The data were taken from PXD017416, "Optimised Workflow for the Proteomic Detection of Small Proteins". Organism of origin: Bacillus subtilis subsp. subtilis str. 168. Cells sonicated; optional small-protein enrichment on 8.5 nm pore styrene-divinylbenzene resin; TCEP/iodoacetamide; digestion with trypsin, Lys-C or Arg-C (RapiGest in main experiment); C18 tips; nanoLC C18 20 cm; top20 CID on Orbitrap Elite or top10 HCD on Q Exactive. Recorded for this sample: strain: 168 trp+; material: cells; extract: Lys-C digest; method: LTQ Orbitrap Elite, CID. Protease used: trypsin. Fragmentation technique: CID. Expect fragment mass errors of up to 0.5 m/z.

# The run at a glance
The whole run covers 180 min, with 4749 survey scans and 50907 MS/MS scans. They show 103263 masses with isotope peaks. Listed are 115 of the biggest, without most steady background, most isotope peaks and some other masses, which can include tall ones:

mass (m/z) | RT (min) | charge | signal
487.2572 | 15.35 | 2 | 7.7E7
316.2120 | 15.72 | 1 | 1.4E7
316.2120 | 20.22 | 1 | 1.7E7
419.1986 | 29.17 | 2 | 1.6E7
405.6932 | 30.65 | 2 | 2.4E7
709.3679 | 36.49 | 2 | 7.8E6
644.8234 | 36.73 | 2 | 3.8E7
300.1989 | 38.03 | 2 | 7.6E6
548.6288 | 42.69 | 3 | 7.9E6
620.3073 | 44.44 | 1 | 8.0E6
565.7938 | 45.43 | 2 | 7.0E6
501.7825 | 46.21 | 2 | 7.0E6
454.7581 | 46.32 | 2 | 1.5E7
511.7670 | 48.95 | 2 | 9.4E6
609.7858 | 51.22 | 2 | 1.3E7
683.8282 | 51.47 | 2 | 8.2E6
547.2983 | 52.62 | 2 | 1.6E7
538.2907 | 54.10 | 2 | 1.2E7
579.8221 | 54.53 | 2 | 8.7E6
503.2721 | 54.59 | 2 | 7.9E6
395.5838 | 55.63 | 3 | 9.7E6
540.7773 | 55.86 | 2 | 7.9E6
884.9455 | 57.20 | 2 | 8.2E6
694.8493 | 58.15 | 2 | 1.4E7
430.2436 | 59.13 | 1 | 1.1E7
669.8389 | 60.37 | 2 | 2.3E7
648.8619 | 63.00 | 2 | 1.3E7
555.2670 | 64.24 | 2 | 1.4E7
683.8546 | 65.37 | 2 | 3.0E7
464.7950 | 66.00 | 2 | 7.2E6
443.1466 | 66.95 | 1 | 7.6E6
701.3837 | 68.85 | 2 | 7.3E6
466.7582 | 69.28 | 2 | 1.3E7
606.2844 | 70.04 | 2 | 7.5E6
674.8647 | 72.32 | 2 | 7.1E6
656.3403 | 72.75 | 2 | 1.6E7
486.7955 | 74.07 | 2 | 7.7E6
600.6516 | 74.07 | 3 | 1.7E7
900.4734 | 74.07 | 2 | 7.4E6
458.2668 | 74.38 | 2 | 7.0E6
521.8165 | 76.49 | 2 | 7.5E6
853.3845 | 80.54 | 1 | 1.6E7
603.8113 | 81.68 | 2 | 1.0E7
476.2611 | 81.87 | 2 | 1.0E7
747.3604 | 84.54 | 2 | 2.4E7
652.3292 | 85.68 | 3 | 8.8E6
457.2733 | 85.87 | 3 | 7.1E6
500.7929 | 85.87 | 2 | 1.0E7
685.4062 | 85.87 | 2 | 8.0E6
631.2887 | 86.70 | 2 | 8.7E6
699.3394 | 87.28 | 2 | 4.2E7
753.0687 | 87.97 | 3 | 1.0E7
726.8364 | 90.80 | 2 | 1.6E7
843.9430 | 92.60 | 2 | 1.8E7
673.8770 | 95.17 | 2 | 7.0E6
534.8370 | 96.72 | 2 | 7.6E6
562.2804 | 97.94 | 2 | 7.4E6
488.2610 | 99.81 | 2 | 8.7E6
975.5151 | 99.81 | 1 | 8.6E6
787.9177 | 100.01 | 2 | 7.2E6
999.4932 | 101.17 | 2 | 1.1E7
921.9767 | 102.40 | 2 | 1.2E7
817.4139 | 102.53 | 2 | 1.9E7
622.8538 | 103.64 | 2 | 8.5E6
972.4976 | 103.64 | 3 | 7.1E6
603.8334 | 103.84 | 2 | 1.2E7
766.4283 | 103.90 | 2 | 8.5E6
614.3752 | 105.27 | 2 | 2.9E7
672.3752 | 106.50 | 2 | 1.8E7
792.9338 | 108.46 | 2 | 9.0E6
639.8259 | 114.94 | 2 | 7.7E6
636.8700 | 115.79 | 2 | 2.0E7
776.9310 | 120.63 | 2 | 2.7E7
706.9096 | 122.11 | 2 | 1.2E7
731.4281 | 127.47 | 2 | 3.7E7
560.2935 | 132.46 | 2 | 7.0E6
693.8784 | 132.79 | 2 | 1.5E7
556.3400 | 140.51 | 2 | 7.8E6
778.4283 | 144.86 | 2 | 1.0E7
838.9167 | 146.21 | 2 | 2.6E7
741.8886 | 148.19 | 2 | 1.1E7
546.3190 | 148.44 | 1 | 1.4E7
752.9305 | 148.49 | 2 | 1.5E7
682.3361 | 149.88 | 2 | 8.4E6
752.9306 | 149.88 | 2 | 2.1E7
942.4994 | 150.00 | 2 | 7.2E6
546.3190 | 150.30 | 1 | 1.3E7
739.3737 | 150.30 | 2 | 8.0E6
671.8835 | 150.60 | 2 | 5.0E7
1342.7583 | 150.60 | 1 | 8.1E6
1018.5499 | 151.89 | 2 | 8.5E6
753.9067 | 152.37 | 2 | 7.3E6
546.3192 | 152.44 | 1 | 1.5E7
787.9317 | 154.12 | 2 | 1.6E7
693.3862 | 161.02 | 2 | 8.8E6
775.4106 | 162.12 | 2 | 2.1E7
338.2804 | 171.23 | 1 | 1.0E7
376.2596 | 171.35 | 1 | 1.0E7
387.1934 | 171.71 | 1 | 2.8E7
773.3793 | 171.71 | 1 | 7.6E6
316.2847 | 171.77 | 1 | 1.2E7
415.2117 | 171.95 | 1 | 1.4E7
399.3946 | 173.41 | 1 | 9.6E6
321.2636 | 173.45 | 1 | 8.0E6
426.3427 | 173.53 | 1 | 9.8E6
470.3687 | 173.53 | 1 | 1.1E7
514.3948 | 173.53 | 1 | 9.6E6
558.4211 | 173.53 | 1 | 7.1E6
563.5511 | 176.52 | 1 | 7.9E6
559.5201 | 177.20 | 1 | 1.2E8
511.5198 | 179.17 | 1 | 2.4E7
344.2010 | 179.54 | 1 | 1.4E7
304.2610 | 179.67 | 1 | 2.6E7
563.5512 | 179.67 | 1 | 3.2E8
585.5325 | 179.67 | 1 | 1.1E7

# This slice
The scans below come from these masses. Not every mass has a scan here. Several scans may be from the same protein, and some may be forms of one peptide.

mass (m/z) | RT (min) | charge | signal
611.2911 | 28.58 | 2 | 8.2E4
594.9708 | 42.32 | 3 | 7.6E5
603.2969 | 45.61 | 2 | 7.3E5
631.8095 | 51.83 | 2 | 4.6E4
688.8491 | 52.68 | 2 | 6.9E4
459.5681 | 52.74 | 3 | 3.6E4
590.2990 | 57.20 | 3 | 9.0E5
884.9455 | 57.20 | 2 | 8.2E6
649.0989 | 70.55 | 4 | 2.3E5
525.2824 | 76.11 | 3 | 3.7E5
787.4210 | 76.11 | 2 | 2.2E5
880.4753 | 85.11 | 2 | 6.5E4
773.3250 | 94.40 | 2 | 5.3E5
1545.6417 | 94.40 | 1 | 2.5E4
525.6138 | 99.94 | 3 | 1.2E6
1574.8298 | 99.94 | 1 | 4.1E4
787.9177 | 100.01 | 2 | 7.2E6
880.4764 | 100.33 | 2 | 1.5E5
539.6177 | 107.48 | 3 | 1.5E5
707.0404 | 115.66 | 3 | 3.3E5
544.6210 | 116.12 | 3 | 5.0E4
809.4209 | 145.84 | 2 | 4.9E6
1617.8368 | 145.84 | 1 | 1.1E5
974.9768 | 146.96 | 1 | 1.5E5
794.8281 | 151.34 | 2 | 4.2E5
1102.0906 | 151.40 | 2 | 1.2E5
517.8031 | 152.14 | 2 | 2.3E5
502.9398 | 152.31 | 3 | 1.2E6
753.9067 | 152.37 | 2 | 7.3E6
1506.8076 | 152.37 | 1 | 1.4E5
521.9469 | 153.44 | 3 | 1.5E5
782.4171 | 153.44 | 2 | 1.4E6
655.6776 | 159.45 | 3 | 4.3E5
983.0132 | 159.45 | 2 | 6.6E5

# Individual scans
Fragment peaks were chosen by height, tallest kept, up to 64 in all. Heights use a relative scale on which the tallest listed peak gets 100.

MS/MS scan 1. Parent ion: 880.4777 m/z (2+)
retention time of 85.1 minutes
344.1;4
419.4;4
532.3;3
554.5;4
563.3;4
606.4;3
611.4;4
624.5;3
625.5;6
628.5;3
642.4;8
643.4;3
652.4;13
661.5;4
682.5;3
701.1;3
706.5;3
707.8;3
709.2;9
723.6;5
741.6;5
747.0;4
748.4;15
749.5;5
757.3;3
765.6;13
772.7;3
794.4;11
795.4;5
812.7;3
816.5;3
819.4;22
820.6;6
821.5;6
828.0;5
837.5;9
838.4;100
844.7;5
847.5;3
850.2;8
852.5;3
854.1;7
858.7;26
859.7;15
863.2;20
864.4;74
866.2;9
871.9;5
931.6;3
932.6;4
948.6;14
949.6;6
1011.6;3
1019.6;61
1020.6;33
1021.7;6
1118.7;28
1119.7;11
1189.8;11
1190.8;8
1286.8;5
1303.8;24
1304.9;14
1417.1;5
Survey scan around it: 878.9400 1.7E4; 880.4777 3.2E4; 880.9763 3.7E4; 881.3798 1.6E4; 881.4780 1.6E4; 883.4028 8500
Plausible peptides:
- TELINAVAEASELSK[+57.0215]K, probability 65%
- TELINAVAEASELSKK[+57.0215], probability 5%
- something unlisted, probability 30%
Positional isomers that this scan does not fully resolve.
Source protein: DNA-binding protein HU 1 (hbs, P08821), if the peptide is right
Annotated peaks, assuming the first:
344.1	b3
419.4	y3
532.3	y4
554.5	b5-NH3
624.5	b6-H2O
625.5	b6-NH3
642.4	b6
652.4	y12++
661.5	y5
709.2	y13++
723.6	b7-H2O
741.6	b7
748.4	y6
749.5	y6 iso1
765.6	y14++
794.4	b8-H2O
795.4	b8-H2O iso1
819.4	y7
820.6	y7 iso1
931.6	y8-NH3
948.6	y8
949.6	y8 iso1
1019.6	y9
1020.6	y9 iso1
1118.7	y10
1119.7	y10 iso1
1189.8	y11
1190.8	y11 iso1
1286.8	y12-NH3
1303.8	y12
1304.9	y12 iso1

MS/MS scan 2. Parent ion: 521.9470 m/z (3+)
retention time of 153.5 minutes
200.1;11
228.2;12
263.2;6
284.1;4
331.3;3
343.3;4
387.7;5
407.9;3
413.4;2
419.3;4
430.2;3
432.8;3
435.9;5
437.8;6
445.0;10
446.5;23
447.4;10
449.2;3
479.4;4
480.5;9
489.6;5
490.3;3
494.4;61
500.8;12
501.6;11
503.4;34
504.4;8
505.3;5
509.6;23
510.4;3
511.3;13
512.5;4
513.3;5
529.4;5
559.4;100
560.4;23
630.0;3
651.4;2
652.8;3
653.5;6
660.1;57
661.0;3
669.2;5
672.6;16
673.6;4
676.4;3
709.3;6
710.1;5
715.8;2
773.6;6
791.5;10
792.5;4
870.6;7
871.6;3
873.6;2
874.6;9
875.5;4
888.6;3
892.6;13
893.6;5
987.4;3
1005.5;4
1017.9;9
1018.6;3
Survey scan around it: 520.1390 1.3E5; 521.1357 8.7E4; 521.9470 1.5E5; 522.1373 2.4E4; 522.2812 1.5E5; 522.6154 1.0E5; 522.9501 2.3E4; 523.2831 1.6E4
Plausible peptides:
- [+57.0215]-AVDSVFDTILDALK, probability 70%
- something unlisted, probability 30%
Source protein: DNA-binding protein HU 1 (hbs, P08821), if the peptide is right
Annotated peaks:
200.1	a2
228.2	b2
331.3	y3
343.3	b3
430.2	b4
445.0	y8++
446.5	y4
494.4	b9-H2O++
503.4	b9++
509.6	y9-H2O++
511.3	b5-H2O
512.5	b5-H2O iso1
529.4	b5
559.4	y5
560.4	y5 iso1
660.1	y12-H2O++
669.2	y12++
672.6	y6
673.6	y6 iso1
676.4	b6
791.5	b7
792.5	b7 iso1
874.6	b8-H2O
875.5	b8-H2O iso1
888.6	y8
892.6	b8
893.6	b8 iso1
1005.5	b9

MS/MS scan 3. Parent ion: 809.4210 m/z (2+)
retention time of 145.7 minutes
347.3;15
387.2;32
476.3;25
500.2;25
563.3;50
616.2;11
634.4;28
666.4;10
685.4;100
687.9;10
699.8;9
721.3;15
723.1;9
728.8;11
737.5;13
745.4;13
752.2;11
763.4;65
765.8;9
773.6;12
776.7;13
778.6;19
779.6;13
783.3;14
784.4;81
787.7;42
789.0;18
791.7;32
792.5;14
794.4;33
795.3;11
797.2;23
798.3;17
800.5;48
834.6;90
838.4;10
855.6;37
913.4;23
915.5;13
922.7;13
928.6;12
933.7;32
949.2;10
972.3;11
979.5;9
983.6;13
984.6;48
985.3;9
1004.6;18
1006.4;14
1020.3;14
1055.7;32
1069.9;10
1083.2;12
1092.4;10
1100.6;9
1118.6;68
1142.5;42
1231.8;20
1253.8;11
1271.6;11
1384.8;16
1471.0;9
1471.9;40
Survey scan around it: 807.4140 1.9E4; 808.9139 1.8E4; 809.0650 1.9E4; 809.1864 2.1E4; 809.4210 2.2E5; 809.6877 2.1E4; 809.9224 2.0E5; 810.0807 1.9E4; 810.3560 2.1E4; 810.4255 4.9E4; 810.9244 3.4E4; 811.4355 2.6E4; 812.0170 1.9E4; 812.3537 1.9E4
Plausible peptides:
- [+43.0058]-TELINAVAEASELSK, probability 90%
Source protein: DNA-binding protein HU 1 (hbs, P08821)
Annotated peaks:
347.3	y3
387.2	b3
476.3	y4
500.2	b4
563.3	y5
634.4	y6
685.4	b6
737.5	y14++
745.4	y7-H2O
763.4	y7
784.4	b7
800.5	precursor-H2O++
834.6	y8
838.4	b8-NH3
855.6	b8
915.5	y9-H2O
933.7	y9
984.6	b9
1004.6	y10
1055.7	b10
1100.6	y11-H2O
1118.6	y11
1142.5	b11
1231.8	y12
1253.8	b12-H2O
1271.6	b12
1384.8	b13
1471.9	b14

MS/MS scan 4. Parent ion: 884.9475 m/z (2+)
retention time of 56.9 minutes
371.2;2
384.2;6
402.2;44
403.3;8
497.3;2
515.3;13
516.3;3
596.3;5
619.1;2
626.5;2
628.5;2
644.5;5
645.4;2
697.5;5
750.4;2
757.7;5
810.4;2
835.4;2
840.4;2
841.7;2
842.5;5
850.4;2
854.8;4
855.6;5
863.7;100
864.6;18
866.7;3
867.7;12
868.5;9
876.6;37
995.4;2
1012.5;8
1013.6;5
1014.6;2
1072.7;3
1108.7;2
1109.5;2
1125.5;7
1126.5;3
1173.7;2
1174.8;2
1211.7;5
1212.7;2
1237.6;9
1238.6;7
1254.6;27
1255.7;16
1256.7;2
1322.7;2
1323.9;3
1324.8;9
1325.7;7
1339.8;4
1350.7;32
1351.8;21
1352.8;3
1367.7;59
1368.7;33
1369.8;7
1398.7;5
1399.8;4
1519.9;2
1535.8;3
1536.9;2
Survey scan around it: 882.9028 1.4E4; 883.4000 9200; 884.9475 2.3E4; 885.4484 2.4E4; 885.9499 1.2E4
Plausible peptides:
- [+43.0058]-GRNPQTGEEIEIPASK, probability 80%
- something unlisted, probability 20%
Source protein: DNA-binding protein HU 1 (hbs, P08821), if the peptide is right
Annotated peaks:
371.2	b3
384.2	y4-H2O
402.2	y4
403.3	y4 iso1
497.3	y5-H2O
515.3	y5
516.3	y5 iso1
596.3	b5
644.5	y6
645.4	y6 iso1
697.5	b6
995.4	b9-NH3
1012.5	b9
1013.6	b9 iso1
1072.7	y10
1125.5	b10
1126.5	b10 iso1
1173.7	y11
1174.8	y11 iso1
1237.6	b11-NH3
1238.6	b11-NH3 iso1
1254.6	b11
1255.7	b11 iso1
1339.8	a12
1350.7	b12-NH3
1351.8	b12-NH3 iso1
1367.7	b12
1368.7	b12 iso1
1398.7	y13
1399.8	y13 iso1
1535.8	b14
1536.9	b14 iso1

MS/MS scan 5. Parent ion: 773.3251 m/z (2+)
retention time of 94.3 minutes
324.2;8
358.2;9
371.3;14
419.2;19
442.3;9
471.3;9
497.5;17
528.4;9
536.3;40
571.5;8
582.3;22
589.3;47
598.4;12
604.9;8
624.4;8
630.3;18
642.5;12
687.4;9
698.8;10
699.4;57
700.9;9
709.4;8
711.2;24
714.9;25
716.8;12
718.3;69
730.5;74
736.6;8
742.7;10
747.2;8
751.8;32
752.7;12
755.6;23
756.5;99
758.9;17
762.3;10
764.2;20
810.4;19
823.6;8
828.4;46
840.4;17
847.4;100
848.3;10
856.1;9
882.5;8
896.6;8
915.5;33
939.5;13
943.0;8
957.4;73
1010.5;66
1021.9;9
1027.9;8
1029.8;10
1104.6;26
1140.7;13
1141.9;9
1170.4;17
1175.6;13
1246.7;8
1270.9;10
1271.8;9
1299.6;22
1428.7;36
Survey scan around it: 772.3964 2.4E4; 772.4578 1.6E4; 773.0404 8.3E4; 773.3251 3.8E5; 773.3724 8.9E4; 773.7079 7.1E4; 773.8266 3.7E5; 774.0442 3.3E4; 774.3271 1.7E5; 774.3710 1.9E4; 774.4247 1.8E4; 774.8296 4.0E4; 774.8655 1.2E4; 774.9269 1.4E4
Plausible peptides:
- LQEAFEEYC[+57.0215]EEV, probability 99%
Source protein: Bacilliredoxin BrxB (brxB, P54534)
Annotated peaks:
358.2	y3-H2O
371.3	b3
442.3	b4
536.3	y4
571.5	b5-H2O
589.3	b5
699.4	y5
718.3	b6
764.2	precursor-H2O++
828.4	y6
847.4	b7
848.3	b7 iso1
957.4	y7
1010.5	b8
1104.6	y8
1175.6	y9
1299.6	b10
1428.7	b11

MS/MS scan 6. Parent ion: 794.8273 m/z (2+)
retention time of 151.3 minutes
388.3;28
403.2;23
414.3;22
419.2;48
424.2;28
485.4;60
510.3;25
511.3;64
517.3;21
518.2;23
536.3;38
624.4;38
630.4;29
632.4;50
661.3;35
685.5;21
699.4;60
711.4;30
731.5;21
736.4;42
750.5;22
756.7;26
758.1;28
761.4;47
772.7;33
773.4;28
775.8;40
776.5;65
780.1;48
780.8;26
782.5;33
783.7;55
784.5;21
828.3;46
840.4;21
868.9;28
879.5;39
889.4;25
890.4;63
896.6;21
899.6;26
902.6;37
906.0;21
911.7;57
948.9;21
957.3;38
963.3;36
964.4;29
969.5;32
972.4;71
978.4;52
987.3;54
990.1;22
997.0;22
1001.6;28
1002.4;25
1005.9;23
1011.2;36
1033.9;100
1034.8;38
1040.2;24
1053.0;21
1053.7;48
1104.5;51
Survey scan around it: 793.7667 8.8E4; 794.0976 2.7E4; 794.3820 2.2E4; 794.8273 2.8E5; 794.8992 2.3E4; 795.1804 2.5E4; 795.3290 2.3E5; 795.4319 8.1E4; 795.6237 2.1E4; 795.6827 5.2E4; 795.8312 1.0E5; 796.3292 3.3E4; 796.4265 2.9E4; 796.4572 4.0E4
Relative to scan 5, the neutral mass is about 43.00 Da heavier. Shared peaks include that scan's y4, y5, y6 and y8. Moved by the same mass: scan 5's b3 to 414.3, b4 to 485.4, b5 to 632.4, b6 to 761.4, b7 to 890.4.
Plausible peptides:
- [+43.0058]-LQEAFEEYC[+57.0215]EEV, probability 90%
Source protein: Bacilliredoxin BrxB (brxB, P54534)
Annotated peaks:
414.3	b3
485.4	b4
518.2	y4-H2O
536.3	y4
632.4	b5
699.4	y5
761.4	b6
828.3	y6
890.4	b7
1053.7	b8
1104.5	y8

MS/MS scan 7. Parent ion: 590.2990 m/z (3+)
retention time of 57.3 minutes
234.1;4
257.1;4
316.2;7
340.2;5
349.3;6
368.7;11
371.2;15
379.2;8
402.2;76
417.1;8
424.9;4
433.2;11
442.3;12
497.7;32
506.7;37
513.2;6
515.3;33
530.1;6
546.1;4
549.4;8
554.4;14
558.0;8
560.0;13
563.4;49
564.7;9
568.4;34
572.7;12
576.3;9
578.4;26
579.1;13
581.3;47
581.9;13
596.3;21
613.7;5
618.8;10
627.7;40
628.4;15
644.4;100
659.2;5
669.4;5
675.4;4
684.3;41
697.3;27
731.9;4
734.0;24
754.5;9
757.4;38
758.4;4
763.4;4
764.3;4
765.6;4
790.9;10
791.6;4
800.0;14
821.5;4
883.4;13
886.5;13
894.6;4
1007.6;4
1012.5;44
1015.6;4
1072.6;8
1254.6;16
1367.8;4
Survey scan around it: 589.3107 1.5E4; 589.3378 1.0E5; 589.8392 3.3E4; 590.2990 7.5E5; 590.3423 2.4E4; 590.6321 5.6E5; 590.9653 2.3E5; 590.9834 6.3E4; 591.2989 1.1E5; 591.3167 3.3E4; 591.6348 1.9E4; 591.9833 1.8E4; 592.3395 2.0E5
Plausible peptides:
- [+43.0058]-GRNPQTGEEIEIPASK, probability 85%
- something unlisted, probability 15%
Source protein: DNA-binding protein HU 1 (hbs, P08821)
Annotated peaks:
234.1	y2
257.1	b2
349.3	b6++
371.2	b3
379.2	y7++
402.2	y4
433.2	b8-H2O++
442.3	b8++
497.7	b9-H2O++
506.7	b9++
515.3	y5
554.4	b10-H2O++
563.4	b10++
578.4	y11-H2O++ or b5-H2O
596.3	b5
618.8	b11-H2O++
627.7	b11++
644.4	y6
669.4	a6
675.4	b12-H2O++
684.3	b12++
697.3	b6
757.4	y7
758.4	y7 iso1
883.4	b8
886.5	y8
1012.5	b9
1015.6	y9
1072.6	y10
1254.6	b11
1367.8	b12

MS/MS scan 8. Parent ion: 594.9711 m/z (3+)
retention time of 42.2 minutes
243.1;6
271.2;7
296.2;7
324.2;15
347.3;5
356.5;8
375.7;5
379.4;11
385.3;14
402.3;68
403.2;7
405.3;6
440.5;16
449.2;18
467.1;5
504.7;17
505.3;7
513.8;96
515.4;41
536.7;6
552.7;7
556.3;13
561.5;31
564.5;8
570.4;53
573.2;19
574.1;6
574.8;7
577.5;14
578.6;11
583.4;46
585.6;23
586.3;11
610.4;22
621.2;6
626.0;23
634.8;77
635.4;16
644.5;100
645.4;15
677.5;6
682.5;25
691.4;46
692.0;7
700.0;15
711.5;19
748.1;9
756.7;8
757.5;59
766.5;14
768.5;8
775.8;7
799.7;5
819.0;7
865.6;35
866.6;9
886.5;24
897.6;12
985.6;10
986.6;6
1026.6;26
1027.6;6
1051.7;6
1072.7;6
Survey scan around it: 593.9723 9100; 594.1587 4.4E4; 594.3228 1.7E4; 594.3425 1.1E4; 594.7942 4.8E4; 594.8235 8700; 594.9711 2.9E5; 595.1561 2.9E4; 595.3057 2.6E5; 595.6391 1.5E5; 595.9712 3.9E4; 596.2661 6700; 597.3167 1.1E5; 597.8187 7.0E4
Compared with scan 7, the neutral mass is about 14.02 Da heavier. The peaks in common include that scan's y4, y5, y6, y7, y7++, y8 and y10. Moved by the same mass, divided by the ion's charge: that scan's b2 to 271.2, b3 to 385.3, b5 to 610.4, b6 to 711.5, b6++ to 356.5.
Plausible peptides:
- [+57.0215]-GRNPQTGEEIEIPASK, probability 60%
- something unlisted, probability 40%
Source protein: DNA-binding protein HU 1 (hbs, P08821), if the peptide is right
Annotated peaks:
243.1	a2
271.2	b2
356.5	b6++
379.4	y7++
385.3	b3
402.3	y4
403.2	y4 iso1
440.5	b8-H2O++
449.2	b8++
513.8	b9++
515.4	y5
561.5	b10-H2O++
570.4	b10++
610.4	b5
626.0	b11-H2O++
634.8	b11++
644.5	y6
645.4	y6 iso1
682.5	b12-H2O++
691.4	b12++
700.0	y13++
711.5	b6
748.1	y14-H2O++
757.5	y7
766.5	b14-H2O++
768.5	b7
819.0	b15++
886.5	y8
897.6	b8
1026.6	b9
1027.6	b9 iso1
1072.7	y10

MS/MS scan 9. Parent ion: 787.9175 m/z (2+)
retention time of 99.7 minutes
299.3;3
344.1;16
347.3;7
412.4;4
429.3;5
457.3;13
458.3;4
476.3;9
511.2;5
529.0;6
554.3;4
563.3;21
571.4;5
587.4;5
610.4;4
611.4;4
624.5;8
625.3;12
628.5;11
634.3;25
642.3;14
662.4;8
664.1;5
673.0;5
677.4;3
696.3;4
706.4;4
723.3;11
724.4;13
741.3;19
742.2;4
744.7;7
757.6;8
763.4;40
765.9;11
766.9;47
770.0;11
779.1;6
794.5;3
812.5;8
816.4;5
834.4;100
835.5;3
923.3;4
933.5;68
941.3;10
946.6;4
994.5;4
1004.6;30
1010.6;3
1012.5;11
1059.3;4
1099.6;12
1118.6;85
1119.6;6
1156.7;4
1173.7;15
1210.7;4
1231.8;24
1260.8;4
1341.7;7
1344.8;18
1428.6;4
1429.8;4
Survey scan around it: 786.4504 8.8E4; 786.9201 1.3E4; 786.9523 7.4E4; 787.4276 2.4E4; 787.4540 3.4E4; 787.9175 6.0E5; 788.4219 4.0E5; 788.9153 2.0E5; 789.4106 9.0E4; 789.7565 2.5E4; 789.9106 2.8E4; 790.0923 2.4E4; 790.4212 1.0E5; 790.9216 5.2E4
Compared with scan 3, the neutral mass is about 43.01 Da lighter. Shared peaks include scan 3's y5, y6, y7, y8, y9, y10, y11 and y12. Moved by the same mass: that scan's b3 to 344.1, b4 to 457.3, b6 to 642.3, b7 to 741.3, b8 to 812.5.
Plausible peptides:
- TELINAVAEASELSK, probability 99%
Source protein: DNA-binding protein HU 1 (hbs, P08821)
Annotated peaks:
344.1	b3
347.3	y3
429.3	a4
457.3	b4
476.3	y4
554.3	b5-NH3
563.3	y5
571.4	b5
624.5	b6-H2O
625.3	b6-NH3
634.3	y6
642.3	b6
673.0	y13++
723.3	b7-H2O
724.4	b7-NH3
741.3	b7
742.2	b7 iso1
763.4	y7
779.1	precursor-H2O++
794.5	b8-H2O
812.5	b8
816.4	y8-H2O
834.4	y8
835.5	y8 iso1
933.5	y9
994.5	b10-H2O
1004.6	y10
1012.5	b10
1099.6	b11
1118.6	y11
1119.6	y11 iso1
1210.7	b12-H2O
1231.8	y12
1341.7	b13
1344.8	y13
1428.6	b14
1429.8	b14 iso1

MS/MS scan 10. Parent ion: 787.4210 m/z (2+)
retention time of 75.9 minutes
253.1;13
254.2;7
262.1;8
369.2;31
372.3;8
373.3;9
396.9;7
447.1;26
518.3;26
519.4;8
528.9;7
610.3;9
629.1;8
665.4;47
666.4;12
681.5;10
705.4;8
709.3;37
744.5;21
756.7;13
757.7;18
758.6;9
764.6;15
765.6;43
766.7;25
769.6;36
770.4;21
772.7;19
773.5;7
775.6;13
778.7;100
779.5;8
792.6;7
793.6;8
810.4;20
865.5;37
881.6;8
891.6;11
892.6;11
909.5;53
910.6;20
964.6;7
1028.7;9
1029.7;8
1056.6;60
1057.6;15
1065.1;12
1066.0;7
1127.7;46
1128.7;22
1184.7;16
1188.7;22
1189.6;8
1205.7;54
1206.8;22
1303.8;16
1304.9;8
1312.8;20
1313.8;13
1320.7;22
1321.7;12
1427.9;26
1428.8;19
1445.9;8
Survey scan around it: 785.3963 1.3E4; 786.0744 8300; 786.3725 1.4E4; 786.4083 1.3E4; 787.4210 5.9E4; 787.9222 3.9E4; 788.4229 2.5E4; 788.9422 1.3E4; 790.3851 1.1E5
Plausible peptides:
- RPDQLVTVFAGQDK, probability 99%
Source protein: Bacilliredoxin BrxB (brxB, P54534)
Annotated peaks:
254.2	b2
262.1	y2
369.2	b3
372.3	y3-H2O
373.3	y3-NH3
396.9	b7-H2O++
447.1	y4
518.3	y5
519.4	y5 iso1
528.9	b9++
610.3	b5
665.4	y6
666.4	y6 iso1
681.5	a6
705.4	b13-H2O++
709.3	b6
764.6	y7
778.7	precursor-H2O++
792.6	b7-H2O
810.4	b7
865.5	y8
881.6	a8
891.6	b8-H2O
892.6	b8-NH3
909.5	b8
910.6	b8 iso1
964.6	y9
1056.6	b9
1057.6	b9 iso1
1127.7	b10
1128.7	b10 iso1
1184.7	b11
1188.7	y11-NH3
1189.6	y11-NH3 iso1
1205.7	y11
1206.8	y11 iso1
1312.8	b12
1313.8	b12 iso1
1320.7	y12
1321.7	y12 iso1
1427.9	b13
1428.8	b13 iso1

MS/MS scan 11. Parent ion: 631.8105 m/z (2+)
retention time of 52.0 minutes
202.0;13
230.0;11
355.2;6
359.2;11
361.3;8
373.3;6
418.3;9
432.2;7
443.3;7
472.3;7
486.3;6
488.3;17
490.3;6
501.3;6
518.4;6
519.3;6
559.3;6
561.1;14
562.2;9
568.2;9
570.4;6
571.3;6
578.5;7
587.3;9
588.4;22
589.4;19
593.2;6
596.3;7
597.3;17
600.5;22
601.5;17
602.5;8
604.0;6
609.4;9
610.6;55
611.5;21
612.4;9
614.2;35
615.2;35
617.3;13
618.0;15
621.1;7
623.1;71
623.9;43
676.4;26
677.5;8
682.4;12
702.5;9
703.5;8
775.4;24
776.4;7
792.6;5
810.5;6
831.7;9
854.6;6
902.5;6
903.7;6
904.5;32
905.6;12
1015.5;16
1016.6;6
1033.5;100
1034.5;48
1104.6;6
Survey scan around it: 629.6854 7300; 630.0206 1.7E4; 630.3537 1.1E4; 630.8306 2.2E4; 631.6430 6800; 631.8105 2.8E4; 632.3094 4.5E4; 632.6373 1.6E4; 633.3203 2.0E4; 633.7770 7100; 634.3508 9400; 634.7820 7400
Plausible peptides:
- [+57.0215]-TAEEVDEALTK, probability 80%
- something unlisted, probability 20%
Source protein: Bacilliredoxin BrxB (brxB, P54534), if the peptide is right
Annotated peaks:
202.0	a2
230.0	b2
359.2	b3
361.3	y3
432.2	y4
488.3	b4
587.3	b5
623.1	precursor-H2O++
676.4	y6
677.5	y6 iso1
775.4	y7
776.4	y7 iso1
902.5	b8
904.5	y8
905.6	y8 iso1
1015.5	b9
1033.5	y9
1034.5	y9 iso1
1104.6	y10

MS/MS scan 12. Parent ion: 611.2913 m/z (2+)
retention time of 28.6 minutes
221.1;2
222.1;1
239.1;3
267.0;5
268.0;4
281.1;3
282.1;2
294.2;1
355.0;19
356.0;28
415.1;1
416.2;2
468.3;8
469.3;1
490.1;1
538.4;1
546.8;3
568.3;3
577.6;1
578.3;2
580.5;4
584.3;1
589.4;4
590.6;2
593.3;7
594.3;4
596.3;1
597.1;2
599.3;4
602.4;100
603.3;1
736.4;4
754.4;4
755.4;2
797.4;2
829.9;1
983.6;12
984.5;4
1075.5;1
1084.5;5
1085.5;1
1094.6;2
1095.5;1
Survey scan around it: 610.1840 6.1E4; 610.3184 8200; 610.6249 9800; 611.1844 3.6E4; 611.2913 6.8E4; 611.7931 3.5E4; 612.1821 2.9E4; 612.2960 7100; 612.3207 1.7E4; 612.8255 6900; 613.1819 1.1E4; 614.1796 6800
Plausible peptides:
- HTGELTDSSFK, probability 99%
Source protein: S-adenosylmethionine:tRNA ribosyltransferase-isomerase (queA, O32054)
Annotated peaks:
239.1	b2
294.2	y2
468.3	y4
469.3	y4 iso1
602.4	precursor-H2O++
736.4	b7-H2O
754.4	b7
755.4	b7 iso1
983.6	y9
984.5	y9 iso1
1075.5	b10
1084.5	y10
1085.5	y10 iso1

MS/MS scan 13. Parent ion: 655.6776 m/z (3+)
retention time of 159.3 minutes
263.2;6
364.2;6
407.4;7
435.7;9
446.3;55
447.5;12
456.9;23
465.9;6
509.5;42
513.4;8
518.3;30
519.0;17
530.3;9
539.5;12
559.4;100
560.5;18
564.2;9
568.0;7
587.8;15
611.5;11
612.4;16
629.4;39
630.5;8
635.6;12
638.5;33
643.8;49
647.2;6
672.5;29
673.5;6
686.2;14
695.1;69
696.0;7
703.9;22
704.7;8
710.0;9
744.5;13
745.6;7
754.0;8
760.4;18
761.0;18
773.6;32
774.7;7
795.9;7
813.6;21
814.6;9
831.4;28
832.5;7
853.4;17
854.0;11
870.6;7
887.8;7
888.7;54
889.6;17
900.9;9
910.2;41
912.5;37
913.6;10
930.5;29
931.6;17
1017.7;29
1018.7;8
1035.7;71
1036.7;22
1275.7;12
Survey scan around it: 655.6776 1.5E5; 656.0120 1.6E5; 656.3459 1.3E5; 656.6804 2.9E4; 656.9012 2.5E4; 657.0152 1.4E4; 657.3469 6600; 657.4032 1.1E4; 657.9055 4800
Plausible peptides:
- DATK[+43.0058]AVDSVFDTILDALK, probability 80%
- [+43.0058]-DATKAVDSVFDTILDALK, probability 5%
Positional isomers that this scan does not fully resolve.
Source protein: DNA-binding protein HU 1 (hbs, P08821)
Annotated peaks, assuming the first:
446.3	y4
456.9	b9-H2O++
465.9	b9++
509.5	y9-H2O++
518.3	y9++
530.3	b5
539.5	b10++
559.4	y5
560.5	y5 iso1
568.0	y10++
587.8	b11-H2O++ or y16-H2O+++
611.5	y11++ or b6-H2O
612.4	b6-NH3
629.4	b6
630.5	b6 iso1
638.5	b12-H2O++
647.2	b12++
672.5	y6
673.5	y6 iso1
695.1	b13-H2O++
703.9	b13++
744.5	b7
745.6	b7 iso1
754.0	y14++
760.4	b14++
773.6	y7
774.7	y7 iso1
831.4	b8
832.5	b8 iso1
853.4	b16++
870.6	y8-H2O
888.7	y8
889.6	y8 iso1
910.2	b17++
912.5	b9-H2O
913.6	b9-H2O iso1
930.5	b9
931.6	b9 iso1
1017.7	y9-H2O
1018.7	y9-H2O iso1
1035.7	y9
1036.7	y9 iso1

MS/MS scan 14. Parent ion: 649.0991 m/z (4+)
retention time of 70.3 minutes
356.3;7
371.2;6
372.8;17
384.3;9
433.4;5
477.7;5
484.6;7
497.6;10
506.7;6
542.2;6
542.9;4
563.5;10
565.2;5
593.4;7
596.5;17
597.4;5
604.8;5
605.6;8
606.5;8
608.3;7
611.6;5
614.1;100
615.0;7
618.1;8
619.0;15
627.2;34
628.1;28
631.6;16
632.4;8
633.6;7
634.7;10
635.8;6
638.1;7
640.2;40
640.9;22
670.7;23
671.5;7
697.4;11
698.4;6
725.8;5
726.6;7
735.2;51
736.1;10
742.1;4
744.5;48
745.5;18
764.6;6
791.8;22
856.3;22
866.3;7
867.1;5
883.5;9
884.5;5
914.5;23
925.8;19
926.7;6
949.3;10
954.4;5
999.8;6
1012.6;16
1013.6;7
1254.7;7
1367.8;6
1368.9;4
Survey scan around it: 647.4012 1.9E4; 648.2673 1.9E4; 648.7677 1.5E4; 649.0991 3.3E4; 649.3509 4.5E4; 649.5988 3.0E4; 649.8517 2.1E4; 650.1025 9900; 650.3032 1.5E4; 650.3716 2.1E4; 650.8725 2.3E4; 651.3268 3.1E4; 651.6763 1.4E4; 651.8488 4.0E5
Plausible peptides:
- [+43.0058]-GRNPQTGEEIEIPASKVPAFKPGK, probability 35%
- something unlisted, probability 65%
Source protein: DNA-binding protein HU 1 (hbs, P08821), if the peptide is right
Annotated peaks:
371.2	b3
372.8	y7++
563.5	b10++
596.5	b5
597.4	b5 iso1
614.1	y12++
670.7	y13++
697.4	b6
698.4	b6 iso1
735.2	y14++
744.5	y7
745.5	y7 iso1
791.8	y15++
856.3	y16++
883.5	b8
884.5	b8 iso1
925.8	b17++
949.3	y18++
999.8	y19++
1012.6	b9
1013.6	b9 iso1
1254.7	b11
1367.8	b12
1368.9	b12 iso1

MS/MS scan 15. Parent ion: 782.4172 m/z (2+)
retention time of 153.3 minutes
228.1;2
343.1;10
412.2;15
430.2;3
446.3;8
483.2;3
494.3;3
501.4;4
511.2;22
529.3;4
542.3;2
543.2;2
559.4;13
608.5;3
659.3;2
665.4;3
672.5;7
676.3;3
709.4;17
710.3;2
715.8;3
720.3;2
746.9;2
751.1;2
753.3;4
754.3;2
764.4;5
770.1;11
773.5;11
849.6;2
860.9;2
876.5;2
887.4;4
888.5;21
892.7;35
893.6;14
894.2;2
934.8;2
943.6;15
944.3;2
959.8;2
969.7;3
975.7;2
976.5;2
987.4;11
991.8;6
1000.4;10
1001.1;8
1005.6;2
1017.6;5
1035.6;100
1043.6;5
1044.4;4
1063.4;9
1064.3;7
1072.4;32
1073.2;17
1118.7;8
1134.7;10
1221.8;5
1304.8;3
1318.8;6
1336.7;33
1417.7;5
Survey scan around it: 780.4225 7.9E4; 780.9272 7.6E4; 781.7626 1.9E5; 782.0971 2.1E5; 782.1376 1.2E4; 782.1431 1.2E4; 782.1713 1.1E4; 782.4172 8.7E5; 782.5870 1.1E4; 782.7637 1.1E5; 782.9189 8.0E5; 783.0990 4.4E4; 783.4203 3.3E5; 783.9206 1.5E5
Plausible peptides:
- [+57.0215]-AVDSVFDTILDALK, probability 55%
- something unlisted, probability 45%
Source protein: DNA-binding protein HU 1 (hbs, P08821), if the peptide is right
Annotated peaks:
228.1	b2
343.1	b3
412.2	b4-H2O
430.2	b4
446.3	y4
501.4	a5
511.2	b5-H2O
529.3	b5
542.3	y5-NH3
559.4	y5
672.5	y6
676.3	b6
709.4	y13-H2O++
773.5	y7
888.5	y8
987.4	b9-H2O
1005.6	b9
1017.6	y9-H2O
1035.6	y9
1118.7	b10
1134.7	y10
1221.8	y11
1304.8	b12
1318.8	y12-H2O
1336.7	y12
1417.7	b13

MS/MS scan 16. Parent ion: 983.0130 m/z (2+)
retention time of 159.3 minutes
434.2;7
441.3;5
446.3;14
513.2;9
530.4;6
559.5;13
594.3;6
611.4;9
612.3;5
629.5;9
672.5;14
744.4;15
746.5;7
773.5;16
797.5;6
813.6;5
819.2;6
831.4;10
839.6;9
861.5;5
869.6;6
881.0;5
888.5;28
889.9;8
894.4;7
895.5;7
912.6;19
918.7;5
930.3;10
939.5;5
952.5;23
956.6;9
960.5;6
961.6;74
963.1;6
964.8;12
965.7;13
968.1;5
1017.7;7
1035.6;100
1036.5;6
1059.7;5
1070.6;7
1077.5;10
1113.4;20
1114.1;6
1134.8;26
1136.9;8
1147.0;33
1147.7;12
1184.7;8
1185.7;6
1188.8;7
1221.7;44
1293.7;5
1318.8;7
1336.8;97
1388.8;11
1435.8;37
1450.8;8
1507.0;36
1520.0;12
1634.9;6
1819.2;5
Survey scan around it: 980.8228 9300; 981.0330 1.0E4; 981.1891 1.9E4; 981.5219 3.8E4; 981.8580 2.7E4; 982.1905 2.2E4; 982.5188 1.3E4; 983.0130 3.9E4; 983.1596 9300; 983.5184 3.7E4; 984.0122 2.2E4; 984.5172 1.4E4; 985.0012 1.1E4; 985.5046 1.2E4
Plausible peptides: no peptide assigned

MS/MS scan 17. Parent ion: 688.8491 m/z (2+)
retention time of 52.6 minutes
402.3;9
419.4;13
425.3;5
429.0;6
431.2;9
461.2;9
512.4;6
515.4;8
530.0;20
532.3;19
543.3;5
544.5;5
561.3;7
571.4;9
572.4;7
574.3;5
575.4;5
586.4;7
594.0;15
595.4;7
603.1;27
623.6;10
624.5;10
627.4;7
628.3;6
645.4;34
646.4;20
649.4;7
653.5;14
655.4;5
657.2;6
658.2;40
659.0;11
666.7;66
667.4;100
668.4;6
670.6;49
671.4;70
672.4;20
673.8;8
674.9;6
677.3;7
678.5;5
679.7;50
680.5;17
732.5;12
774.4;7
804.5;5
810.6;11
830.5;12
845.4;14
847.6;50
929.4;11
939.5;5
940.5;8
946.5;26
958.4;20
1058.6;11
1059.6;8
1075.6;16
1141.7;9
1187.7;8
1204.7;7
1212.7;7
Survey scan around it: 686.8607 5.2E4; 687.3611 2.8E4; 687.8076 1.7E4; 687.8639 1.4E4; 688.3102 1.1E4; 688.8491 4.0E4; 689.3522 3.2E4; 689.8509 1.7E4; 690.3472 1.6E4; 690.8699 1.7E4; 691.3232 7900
Plausible peptides:
- TAEEVDEALTK[+43.0058]K, probability 90%
Source protein: Bacilliredoxin BrxB (brxB, P54534)
Annotated peaks:
402.3	y3-NH3
419.4	y3
431.2	b4
512.4	b5-H2O
515.4	y4-NH3
532.3	y4
586.4	y5-NH3
627.4	b6-H2O
645.4	b6
679.7	precursor-H2O++
732.5	y6
774.4	b7
830.5	y7-NH3
845.4	b8
847.6	y7
940.5	b9-H2O
946.5	y8
958.4	b9
1058.6	y9-NH3
1075.6	y9
1187.7	y10-NH3
1204.7	y10
1212.7	b11-H2O

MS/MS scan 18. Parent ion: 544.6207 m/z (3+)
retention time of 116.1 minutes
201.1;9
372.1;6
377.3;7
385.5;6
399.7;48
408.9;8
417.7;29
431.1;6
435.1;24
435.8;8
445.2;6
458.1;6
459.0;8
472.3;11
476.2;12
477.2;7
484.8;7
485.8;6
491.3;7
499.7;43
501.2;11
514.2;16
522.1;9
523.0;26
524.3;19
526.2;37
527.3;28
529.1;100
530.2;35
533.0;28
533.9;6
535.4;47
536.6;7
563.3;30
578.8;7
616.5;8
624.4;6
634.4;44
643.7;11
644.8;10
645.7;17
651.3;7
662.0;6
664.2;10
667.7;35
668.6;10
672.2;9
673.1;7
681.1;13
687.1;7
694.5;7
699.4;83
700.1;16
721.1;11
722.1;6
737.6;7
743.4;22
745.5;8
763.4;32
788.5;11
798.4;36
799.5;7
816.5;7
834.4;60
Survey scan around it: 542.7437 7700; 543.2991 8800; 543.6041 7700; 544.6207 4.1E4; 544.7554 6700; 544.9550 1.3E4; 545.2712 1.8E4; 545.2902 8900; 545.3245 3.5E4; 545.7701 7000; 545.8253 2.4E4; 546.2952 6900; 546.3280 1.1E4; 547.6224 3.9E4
Compared with scan 9, this peptide measures about 57.02 Da heavier. Shared peaks include that scan's y4, y5, y6, y7 and y8. Shifted by that mass: that scan's b4 to 514.2, b6 to 699.4, b7 to 798.4.
Plausible peptides:
- [+57.0215]-TELINAVAEASELSK, probability 70%
- something unlisted, probability 30%
Source protein: DNA-binding protein HU 1 (hbs, P08821), if the peptide is right
Annotated peaks:
399.7	b7++
417.7	y8++
476.2	y4
499.7	b9++
514.2	b4
526.2	b10-H2O++
535.4	b10++
563.3	y5
578.8	b11++
616.5	y12++
634.4	y6
643.7	b12++
699.4	b6
700.1	b13++
737.6	y14++
743.4	b14++
763.4	y7
798.4	b7
799.5	b7 iso1
834.4	y8

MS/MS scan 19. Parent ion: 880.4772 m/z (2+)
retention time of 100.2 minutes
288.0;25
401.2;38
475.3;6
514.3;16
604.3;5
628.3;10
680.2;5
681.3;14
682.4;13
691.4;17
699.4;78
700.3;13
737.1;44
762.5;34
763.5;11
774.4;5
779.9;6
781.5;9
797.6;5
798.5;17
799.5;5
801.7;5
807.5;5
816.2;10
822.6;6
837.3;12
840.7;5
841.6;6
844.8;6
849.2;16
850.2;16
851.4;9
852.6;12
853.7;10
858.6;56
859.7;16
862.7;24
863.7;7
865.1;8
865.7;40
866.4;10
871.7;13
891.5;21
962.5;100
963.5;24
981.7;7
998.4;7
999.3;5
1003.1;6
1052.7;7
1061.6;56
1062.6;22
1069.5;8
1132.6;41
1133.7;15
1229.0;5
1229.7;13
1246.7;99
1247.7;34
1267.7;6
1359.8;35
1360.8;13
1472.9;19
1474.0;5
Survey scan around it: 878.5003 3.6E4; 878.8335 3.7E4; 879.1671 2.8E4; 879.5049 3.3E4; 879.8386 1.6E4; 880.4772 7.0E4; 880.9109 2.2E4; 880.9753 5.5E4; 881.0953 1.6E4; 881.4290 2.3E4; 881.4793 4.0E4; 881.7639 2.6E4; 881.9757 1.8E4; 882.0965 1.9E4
Plausible peptides:
- [+57.0215]-TELINAVAEASELSKK, probability 70%
- TE[+57.0215]LINAVAEASELSKK, probability 5%
- something unlisted, probability 25%
Positional isomers that this scan does not fully resolve.
Source protein: DNA-binding protein HU 1 (hbs, P08821), if the peptide is right
Annotated peaks, assuming the first:
288.0	b2
401.2	b3
475.3	y4
514.3	b4
604.3	y5
628.3	b5
681.3	b6-H2O
691.4	y6
699.4	b6
700.3	b6 iso1
737.1	y14++
762.5	y7
763.5	y7 iso1
781.5	b7-NH3
798.5	b7
799.5	b7 iso1
801.7	y15++
807.5	b15++
841.6	a8
871.7	precursor-H2O++
891.5	y8
962.5	y9
963.5	y9 iso1
998.4	b9
999.3	b9 iso1
1061.6	y10
1062.6	y10 iso1
1069.5	b10
1132.6	y11
1133.7	y11 iso1
1229.7	y12-NH3
1246.7	y12
1247.7	y12 iso1
1267.7	b12-H2O
1359.8	y13
1360.8	y13 iso1
1472.9	y14
1474.0	y14 iso1

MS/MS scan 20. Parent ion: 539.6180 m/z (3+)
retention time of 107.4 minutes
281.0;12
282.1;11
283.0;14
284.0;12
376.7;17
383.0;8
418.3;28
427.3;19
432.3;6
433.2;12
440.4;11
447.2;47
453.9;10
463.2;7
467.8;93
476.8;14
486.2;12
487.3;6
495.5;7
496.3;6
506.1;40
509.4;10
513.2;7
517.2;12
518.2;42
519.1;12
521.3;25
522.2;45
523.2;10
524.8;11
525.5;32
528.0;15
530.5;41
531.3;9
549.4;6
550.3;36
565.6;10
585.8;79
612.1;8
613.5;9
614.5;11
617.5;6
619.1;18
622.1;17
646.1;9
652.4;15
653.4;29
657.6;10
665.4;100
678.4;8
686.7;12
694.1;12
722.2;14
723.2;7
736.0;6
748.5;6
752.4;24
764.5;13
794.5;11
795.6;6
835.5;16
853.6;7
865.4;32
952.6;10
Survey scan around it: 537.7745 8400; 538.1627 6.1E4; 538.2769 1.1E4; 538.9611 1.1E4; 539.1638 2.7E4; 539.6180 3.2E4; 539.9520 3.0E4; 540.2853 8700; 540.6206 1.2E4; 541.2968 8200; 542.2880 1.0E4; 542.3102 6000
Relative to scan 10, the neutral mass is about 43.00 Da heavier. Shared peaks include that scan's y4, y5, y6, y7 and y8. Moved by the same mass, divided by the ion's charge: that scan's b5 to 653.4, b6 to 752.4, b7 to 853.6, b8 to 952.6, b9++ to 550.3.
Plausible peptides:
- [+43.0058]-RPDQLVTVFAGQDK, probability 60%
- something unlisted, probability 40%
Source protein: Bacilliredoxin BrxB (brxB, P54534), if the peptide is right
Annotated peaks:
376.7	b6++
383.0	y7++
418.3	b7-H2O++
427.3	b7++
433.2	y8++
447.2	y4
467.8	b8-H2O++
476.8	b8++
518.2	y5
519.1	y5 iso1
550.3	b9++
585.8	b10++
614.5	b11++
653.4	b5
665.4	y6
678.4	b12++
736.0	b13++
752.4	b6
764.5	y7
853.6	b7
865.4	y8
952.6	b8

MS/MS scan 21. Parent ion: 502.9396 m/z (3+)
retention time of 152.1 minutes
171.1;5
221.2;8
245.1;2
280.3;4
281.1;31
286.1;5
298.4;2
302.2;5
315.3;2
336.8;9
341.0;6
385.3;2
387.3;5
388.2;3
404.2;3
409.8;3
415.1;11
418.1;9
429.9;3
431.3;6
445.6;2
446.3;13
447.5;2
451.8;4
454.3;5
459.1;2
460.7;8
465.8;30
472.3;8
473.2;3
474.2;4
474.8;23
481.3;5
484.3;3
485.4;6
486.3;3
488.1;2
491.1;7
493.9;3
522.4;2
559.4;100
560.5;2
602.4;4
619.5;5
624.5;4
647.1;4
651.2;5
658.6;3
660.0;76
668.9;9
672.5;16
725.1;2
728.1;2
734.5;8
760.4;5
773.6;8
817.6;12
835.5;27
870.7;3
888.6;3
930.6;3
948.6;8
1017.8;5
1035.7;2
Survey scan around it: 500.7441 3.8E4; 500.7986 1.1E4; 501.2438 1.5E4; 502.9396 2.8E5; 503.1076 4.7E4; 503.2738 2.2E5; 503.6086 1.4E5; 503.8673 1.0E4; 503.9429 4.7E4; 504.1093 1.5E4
Plausible peptides:
- AVDSVFDTILDALK, probability 99%
Source protein: DNA-binding protein HU 1 (hbs, P08821)
Annotated peaks:
280.3	y5++
286.1	b3
336.8	y6++
387.3	y7++
418.1	b8++
446.3	y4
454.3	b5-H2O
465.8	b9-H2O++
472.3	b5
473.2	b5 iso1
474.8	b9++
559.4	y5
560.5	y5 iso1
619.5	b6
624.5	b12++
660.0	y12-H2O++
668.9	y12++
672.5	y6
734.5	b7
773.6	y7
835.5	b8
888.6	y8
930.6	b9-H2O
948.6	b9
1035.7	y9

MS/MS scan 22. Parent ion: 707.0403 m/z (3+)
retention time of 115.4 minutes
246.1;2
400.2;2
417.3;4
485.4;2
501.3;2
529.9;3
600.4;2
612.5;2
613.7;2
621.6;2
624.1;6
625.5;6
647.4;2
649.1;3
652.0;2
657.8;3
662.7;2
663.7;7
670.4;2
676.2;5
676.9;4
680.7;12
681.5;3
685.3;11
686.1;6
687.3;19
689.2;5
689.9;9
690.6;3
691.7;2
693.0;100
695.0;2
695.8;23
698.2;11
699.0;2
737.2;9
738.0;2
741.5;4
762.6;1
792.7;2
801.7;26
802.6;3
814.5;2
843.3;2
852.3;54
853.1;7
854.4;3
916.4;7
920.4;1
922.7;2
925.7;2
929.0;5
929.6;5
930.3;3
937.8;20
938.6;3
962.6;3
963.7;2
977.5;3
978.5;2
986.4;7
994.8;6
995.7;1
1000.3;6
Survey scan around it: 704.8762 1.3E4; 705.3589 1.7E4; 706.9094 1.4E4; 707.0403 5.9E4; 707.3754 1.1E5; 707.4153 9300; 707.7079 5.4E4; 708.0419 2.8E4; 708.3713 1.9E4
Plausible peptides:
- MNK[+43.0058]TELINAVAEASELSKK, probability 70%
- [+43.0058]-MNKTELINAVAEASELSKK, probability 15%
Positional isomers that this scan does not fully resolve.
Source protein: DNA-binding protein HU 1 (hbs, P08821)
Annotated peaks, assuming the first:
400.2	b3-NH3
417.3	b3
529.9	b9++
624.1	y12++
680.7	y13++
737.2	y14++
801.7	y15++
852.3	y16++
937.8	y17++
962.6	y9
963.7	y9 iso1
994.8	y18++

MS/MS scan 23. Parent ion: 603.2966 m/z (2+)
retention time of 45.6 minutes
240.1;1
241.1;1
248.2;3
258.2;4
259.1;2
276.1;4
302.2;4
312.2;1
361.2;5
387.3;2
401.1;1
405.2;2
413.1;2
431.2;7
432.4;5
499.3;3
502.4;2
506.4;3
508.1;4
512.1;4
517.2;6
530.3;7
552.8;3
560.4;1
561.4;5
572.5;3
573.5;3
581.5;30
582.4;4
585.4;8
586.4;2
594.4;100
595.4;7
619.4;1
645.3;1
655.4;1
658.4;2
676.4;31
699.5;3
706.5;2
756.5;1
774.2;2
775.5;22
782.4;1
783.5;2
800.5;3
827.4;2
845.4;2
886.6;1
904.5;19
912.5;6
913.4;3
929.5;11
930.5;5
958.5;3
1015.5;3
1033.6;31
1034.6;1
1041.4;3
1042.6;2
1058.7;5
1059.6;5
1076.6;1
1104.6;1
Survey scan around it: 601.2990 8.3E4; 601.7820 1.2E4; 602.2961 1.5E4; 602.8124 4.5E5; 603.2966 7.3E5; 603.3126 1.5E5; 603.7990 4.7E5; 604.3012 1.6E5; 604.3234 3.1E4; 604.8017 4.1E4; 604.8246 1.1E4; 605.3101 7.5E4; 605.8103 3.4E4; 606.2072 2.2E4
Relative to scan 17, the neutral mass is about 171.11 Da lighter. Recurring here: that scan's b4, b6, b8 and b9. Moved by the same mass: scan 17's y3 to 248.2 (y2 here), y4 to 361.2 (y3 here), y6 to 561.4 (y5 here), y7 to 676.4 (y6 here), y8 to 775.5 (y7 here).
Plausible peptides:
- TAEEVDEALTK, probability 99%
Source protein: Bacilliredoxin BrxB (brxB, P54534)
Annotated peaks:
248.2	y2
302.2	b3
361.2	y3
431.2	b4
432.4	y4
530.3	b5
561.4	y5
594.4	precursor-H2O++
645.3	b6
658.4	y6-H2O
676.4	y6
775.5	y7
845.4	b8
904.5	y8
958.5	b9
1015.5	y9-H2O
1033.6	y9
1034.6	y9 iso1

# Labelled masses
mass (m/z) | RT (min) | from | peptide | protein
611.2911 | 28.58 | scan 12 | HTGELTDSSFK | queA
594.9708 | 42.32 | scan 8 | [+57.0215]-GRNPQTGEEIEIPASK (uncertain) | hbs, if the peptide is right
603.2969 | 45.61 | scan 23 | TAEEVDEALTK | brxB
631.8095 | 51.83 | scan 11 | [+57.0215]-TAEEVDEALTK (uncertain) | brxB, if the peptide is right
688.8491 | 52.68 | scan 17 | TAEEVDEALTK[+43.0058]K | brxB
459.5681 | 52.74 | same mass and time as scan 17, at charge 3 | TAEEVDEALTK[+43.0058]K | brxB
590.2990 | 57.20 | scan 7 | [+43.0058]-GRNPQTGEEIEIPASK | hbs
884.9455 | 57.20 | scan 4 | [+43.0058]-GRNPQTGEEIEIPASK (uncertain) | hbs, if the peptide is right
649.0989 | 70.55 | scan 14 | [+43.0058]-GRNPQTGEEIEIPASKVPAFKPGK (only a guess) | hbs, if the peptide is right
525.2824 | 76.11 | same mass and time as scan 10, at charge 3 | RPDQLVTVFAGQDK | brxB
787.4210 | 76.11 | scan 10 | RPDQLVTVFAGQDK | brxB
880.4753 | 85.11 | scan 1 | TELINAVAEASELSK[+57.0215]K (uncertain) | hbs, if the peptide is right
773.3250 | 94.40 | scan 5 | LQEAFEEYC[+57.0215]EEV | brxB
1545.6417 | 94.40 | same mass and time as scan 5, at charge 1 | LQEAFEEYC[+57.0215]EEV | brxB
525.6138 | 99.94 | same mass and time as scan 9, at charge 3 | TELINAVAEASELSK | hbs
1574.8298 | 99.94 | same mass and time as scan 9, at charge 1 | TELINAVAEASELSK | hbs
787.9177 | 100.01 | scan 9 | TELINAVAEASELSK | hbs
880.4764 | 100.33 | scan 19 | [+57.0215]-TELINAVAEASELSKK (uncertain) | hbs, if the peptide is right
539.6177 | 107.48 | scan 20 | [+43.0058]-RPDQLVTVFAGQDK (uncertain) | brxB, if the peptide is right
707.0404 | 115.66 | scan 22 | MNK[+43.0058]TELINAVAEASELSKK (site uncertain) | hbs
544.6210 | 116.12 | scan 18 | [+57.0215]-TELINAVAEASELSK (uncertain) | hbs, if the peptide is right
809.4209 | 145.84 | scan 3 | [+43.0058]-TELINAVAEASELSK | hbs
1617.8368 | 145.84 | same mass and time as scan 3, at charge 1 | [+43.0058]-TELINAVAEASELSK | hbs
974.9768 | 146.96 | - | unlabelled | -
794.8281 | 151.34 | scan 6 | [+43.0058]-LQEAFEEYC[+57.0215]EEV | brxB
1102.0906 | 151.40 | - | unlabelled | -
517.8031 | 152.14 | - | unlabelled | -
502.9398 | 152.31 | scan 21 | AVDSVFDTILDALK | hbs
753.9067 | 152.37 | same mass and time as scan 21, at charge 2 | AVDSVFDTILDALK | hbs
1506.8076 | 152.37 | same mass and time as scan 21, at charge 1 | AVDSVFDTILDALK | hbs
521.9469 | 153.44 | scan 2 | [+57.0215]-AVDSVFDTILDALK (uncertain) | hbs, if the peptide is right
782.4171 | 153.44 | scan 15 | [+57.0215]-AVDSVFDTILDALK (uncertain) | hbs, if the peptide is right
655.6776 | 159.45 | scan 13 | DATK[+43.0058]AVDSVFDTILDALK (site uncertain) | hbs
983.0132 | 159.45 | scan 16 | unlabelled | -

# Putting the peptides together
- Scans 3, 7, 9, 13, 21 and 22: 5 peptides of DNA-binding protein HU 1 (hbs, P08821). These scans cover residues 1-37 and 60-75 of its 92 residues. Scans 1, 2, 4, 8, 14, 15, 18 and 19 may belong here too.
- Scans 5, 6, 10, 17 and 23: 4 peptides of Bacilliredoxin BrxB (brxB, P54534). These scans cover residues 30-41, 72-85 and 134-145 of its 145 residues. Scans 11 and 20 may belong here too.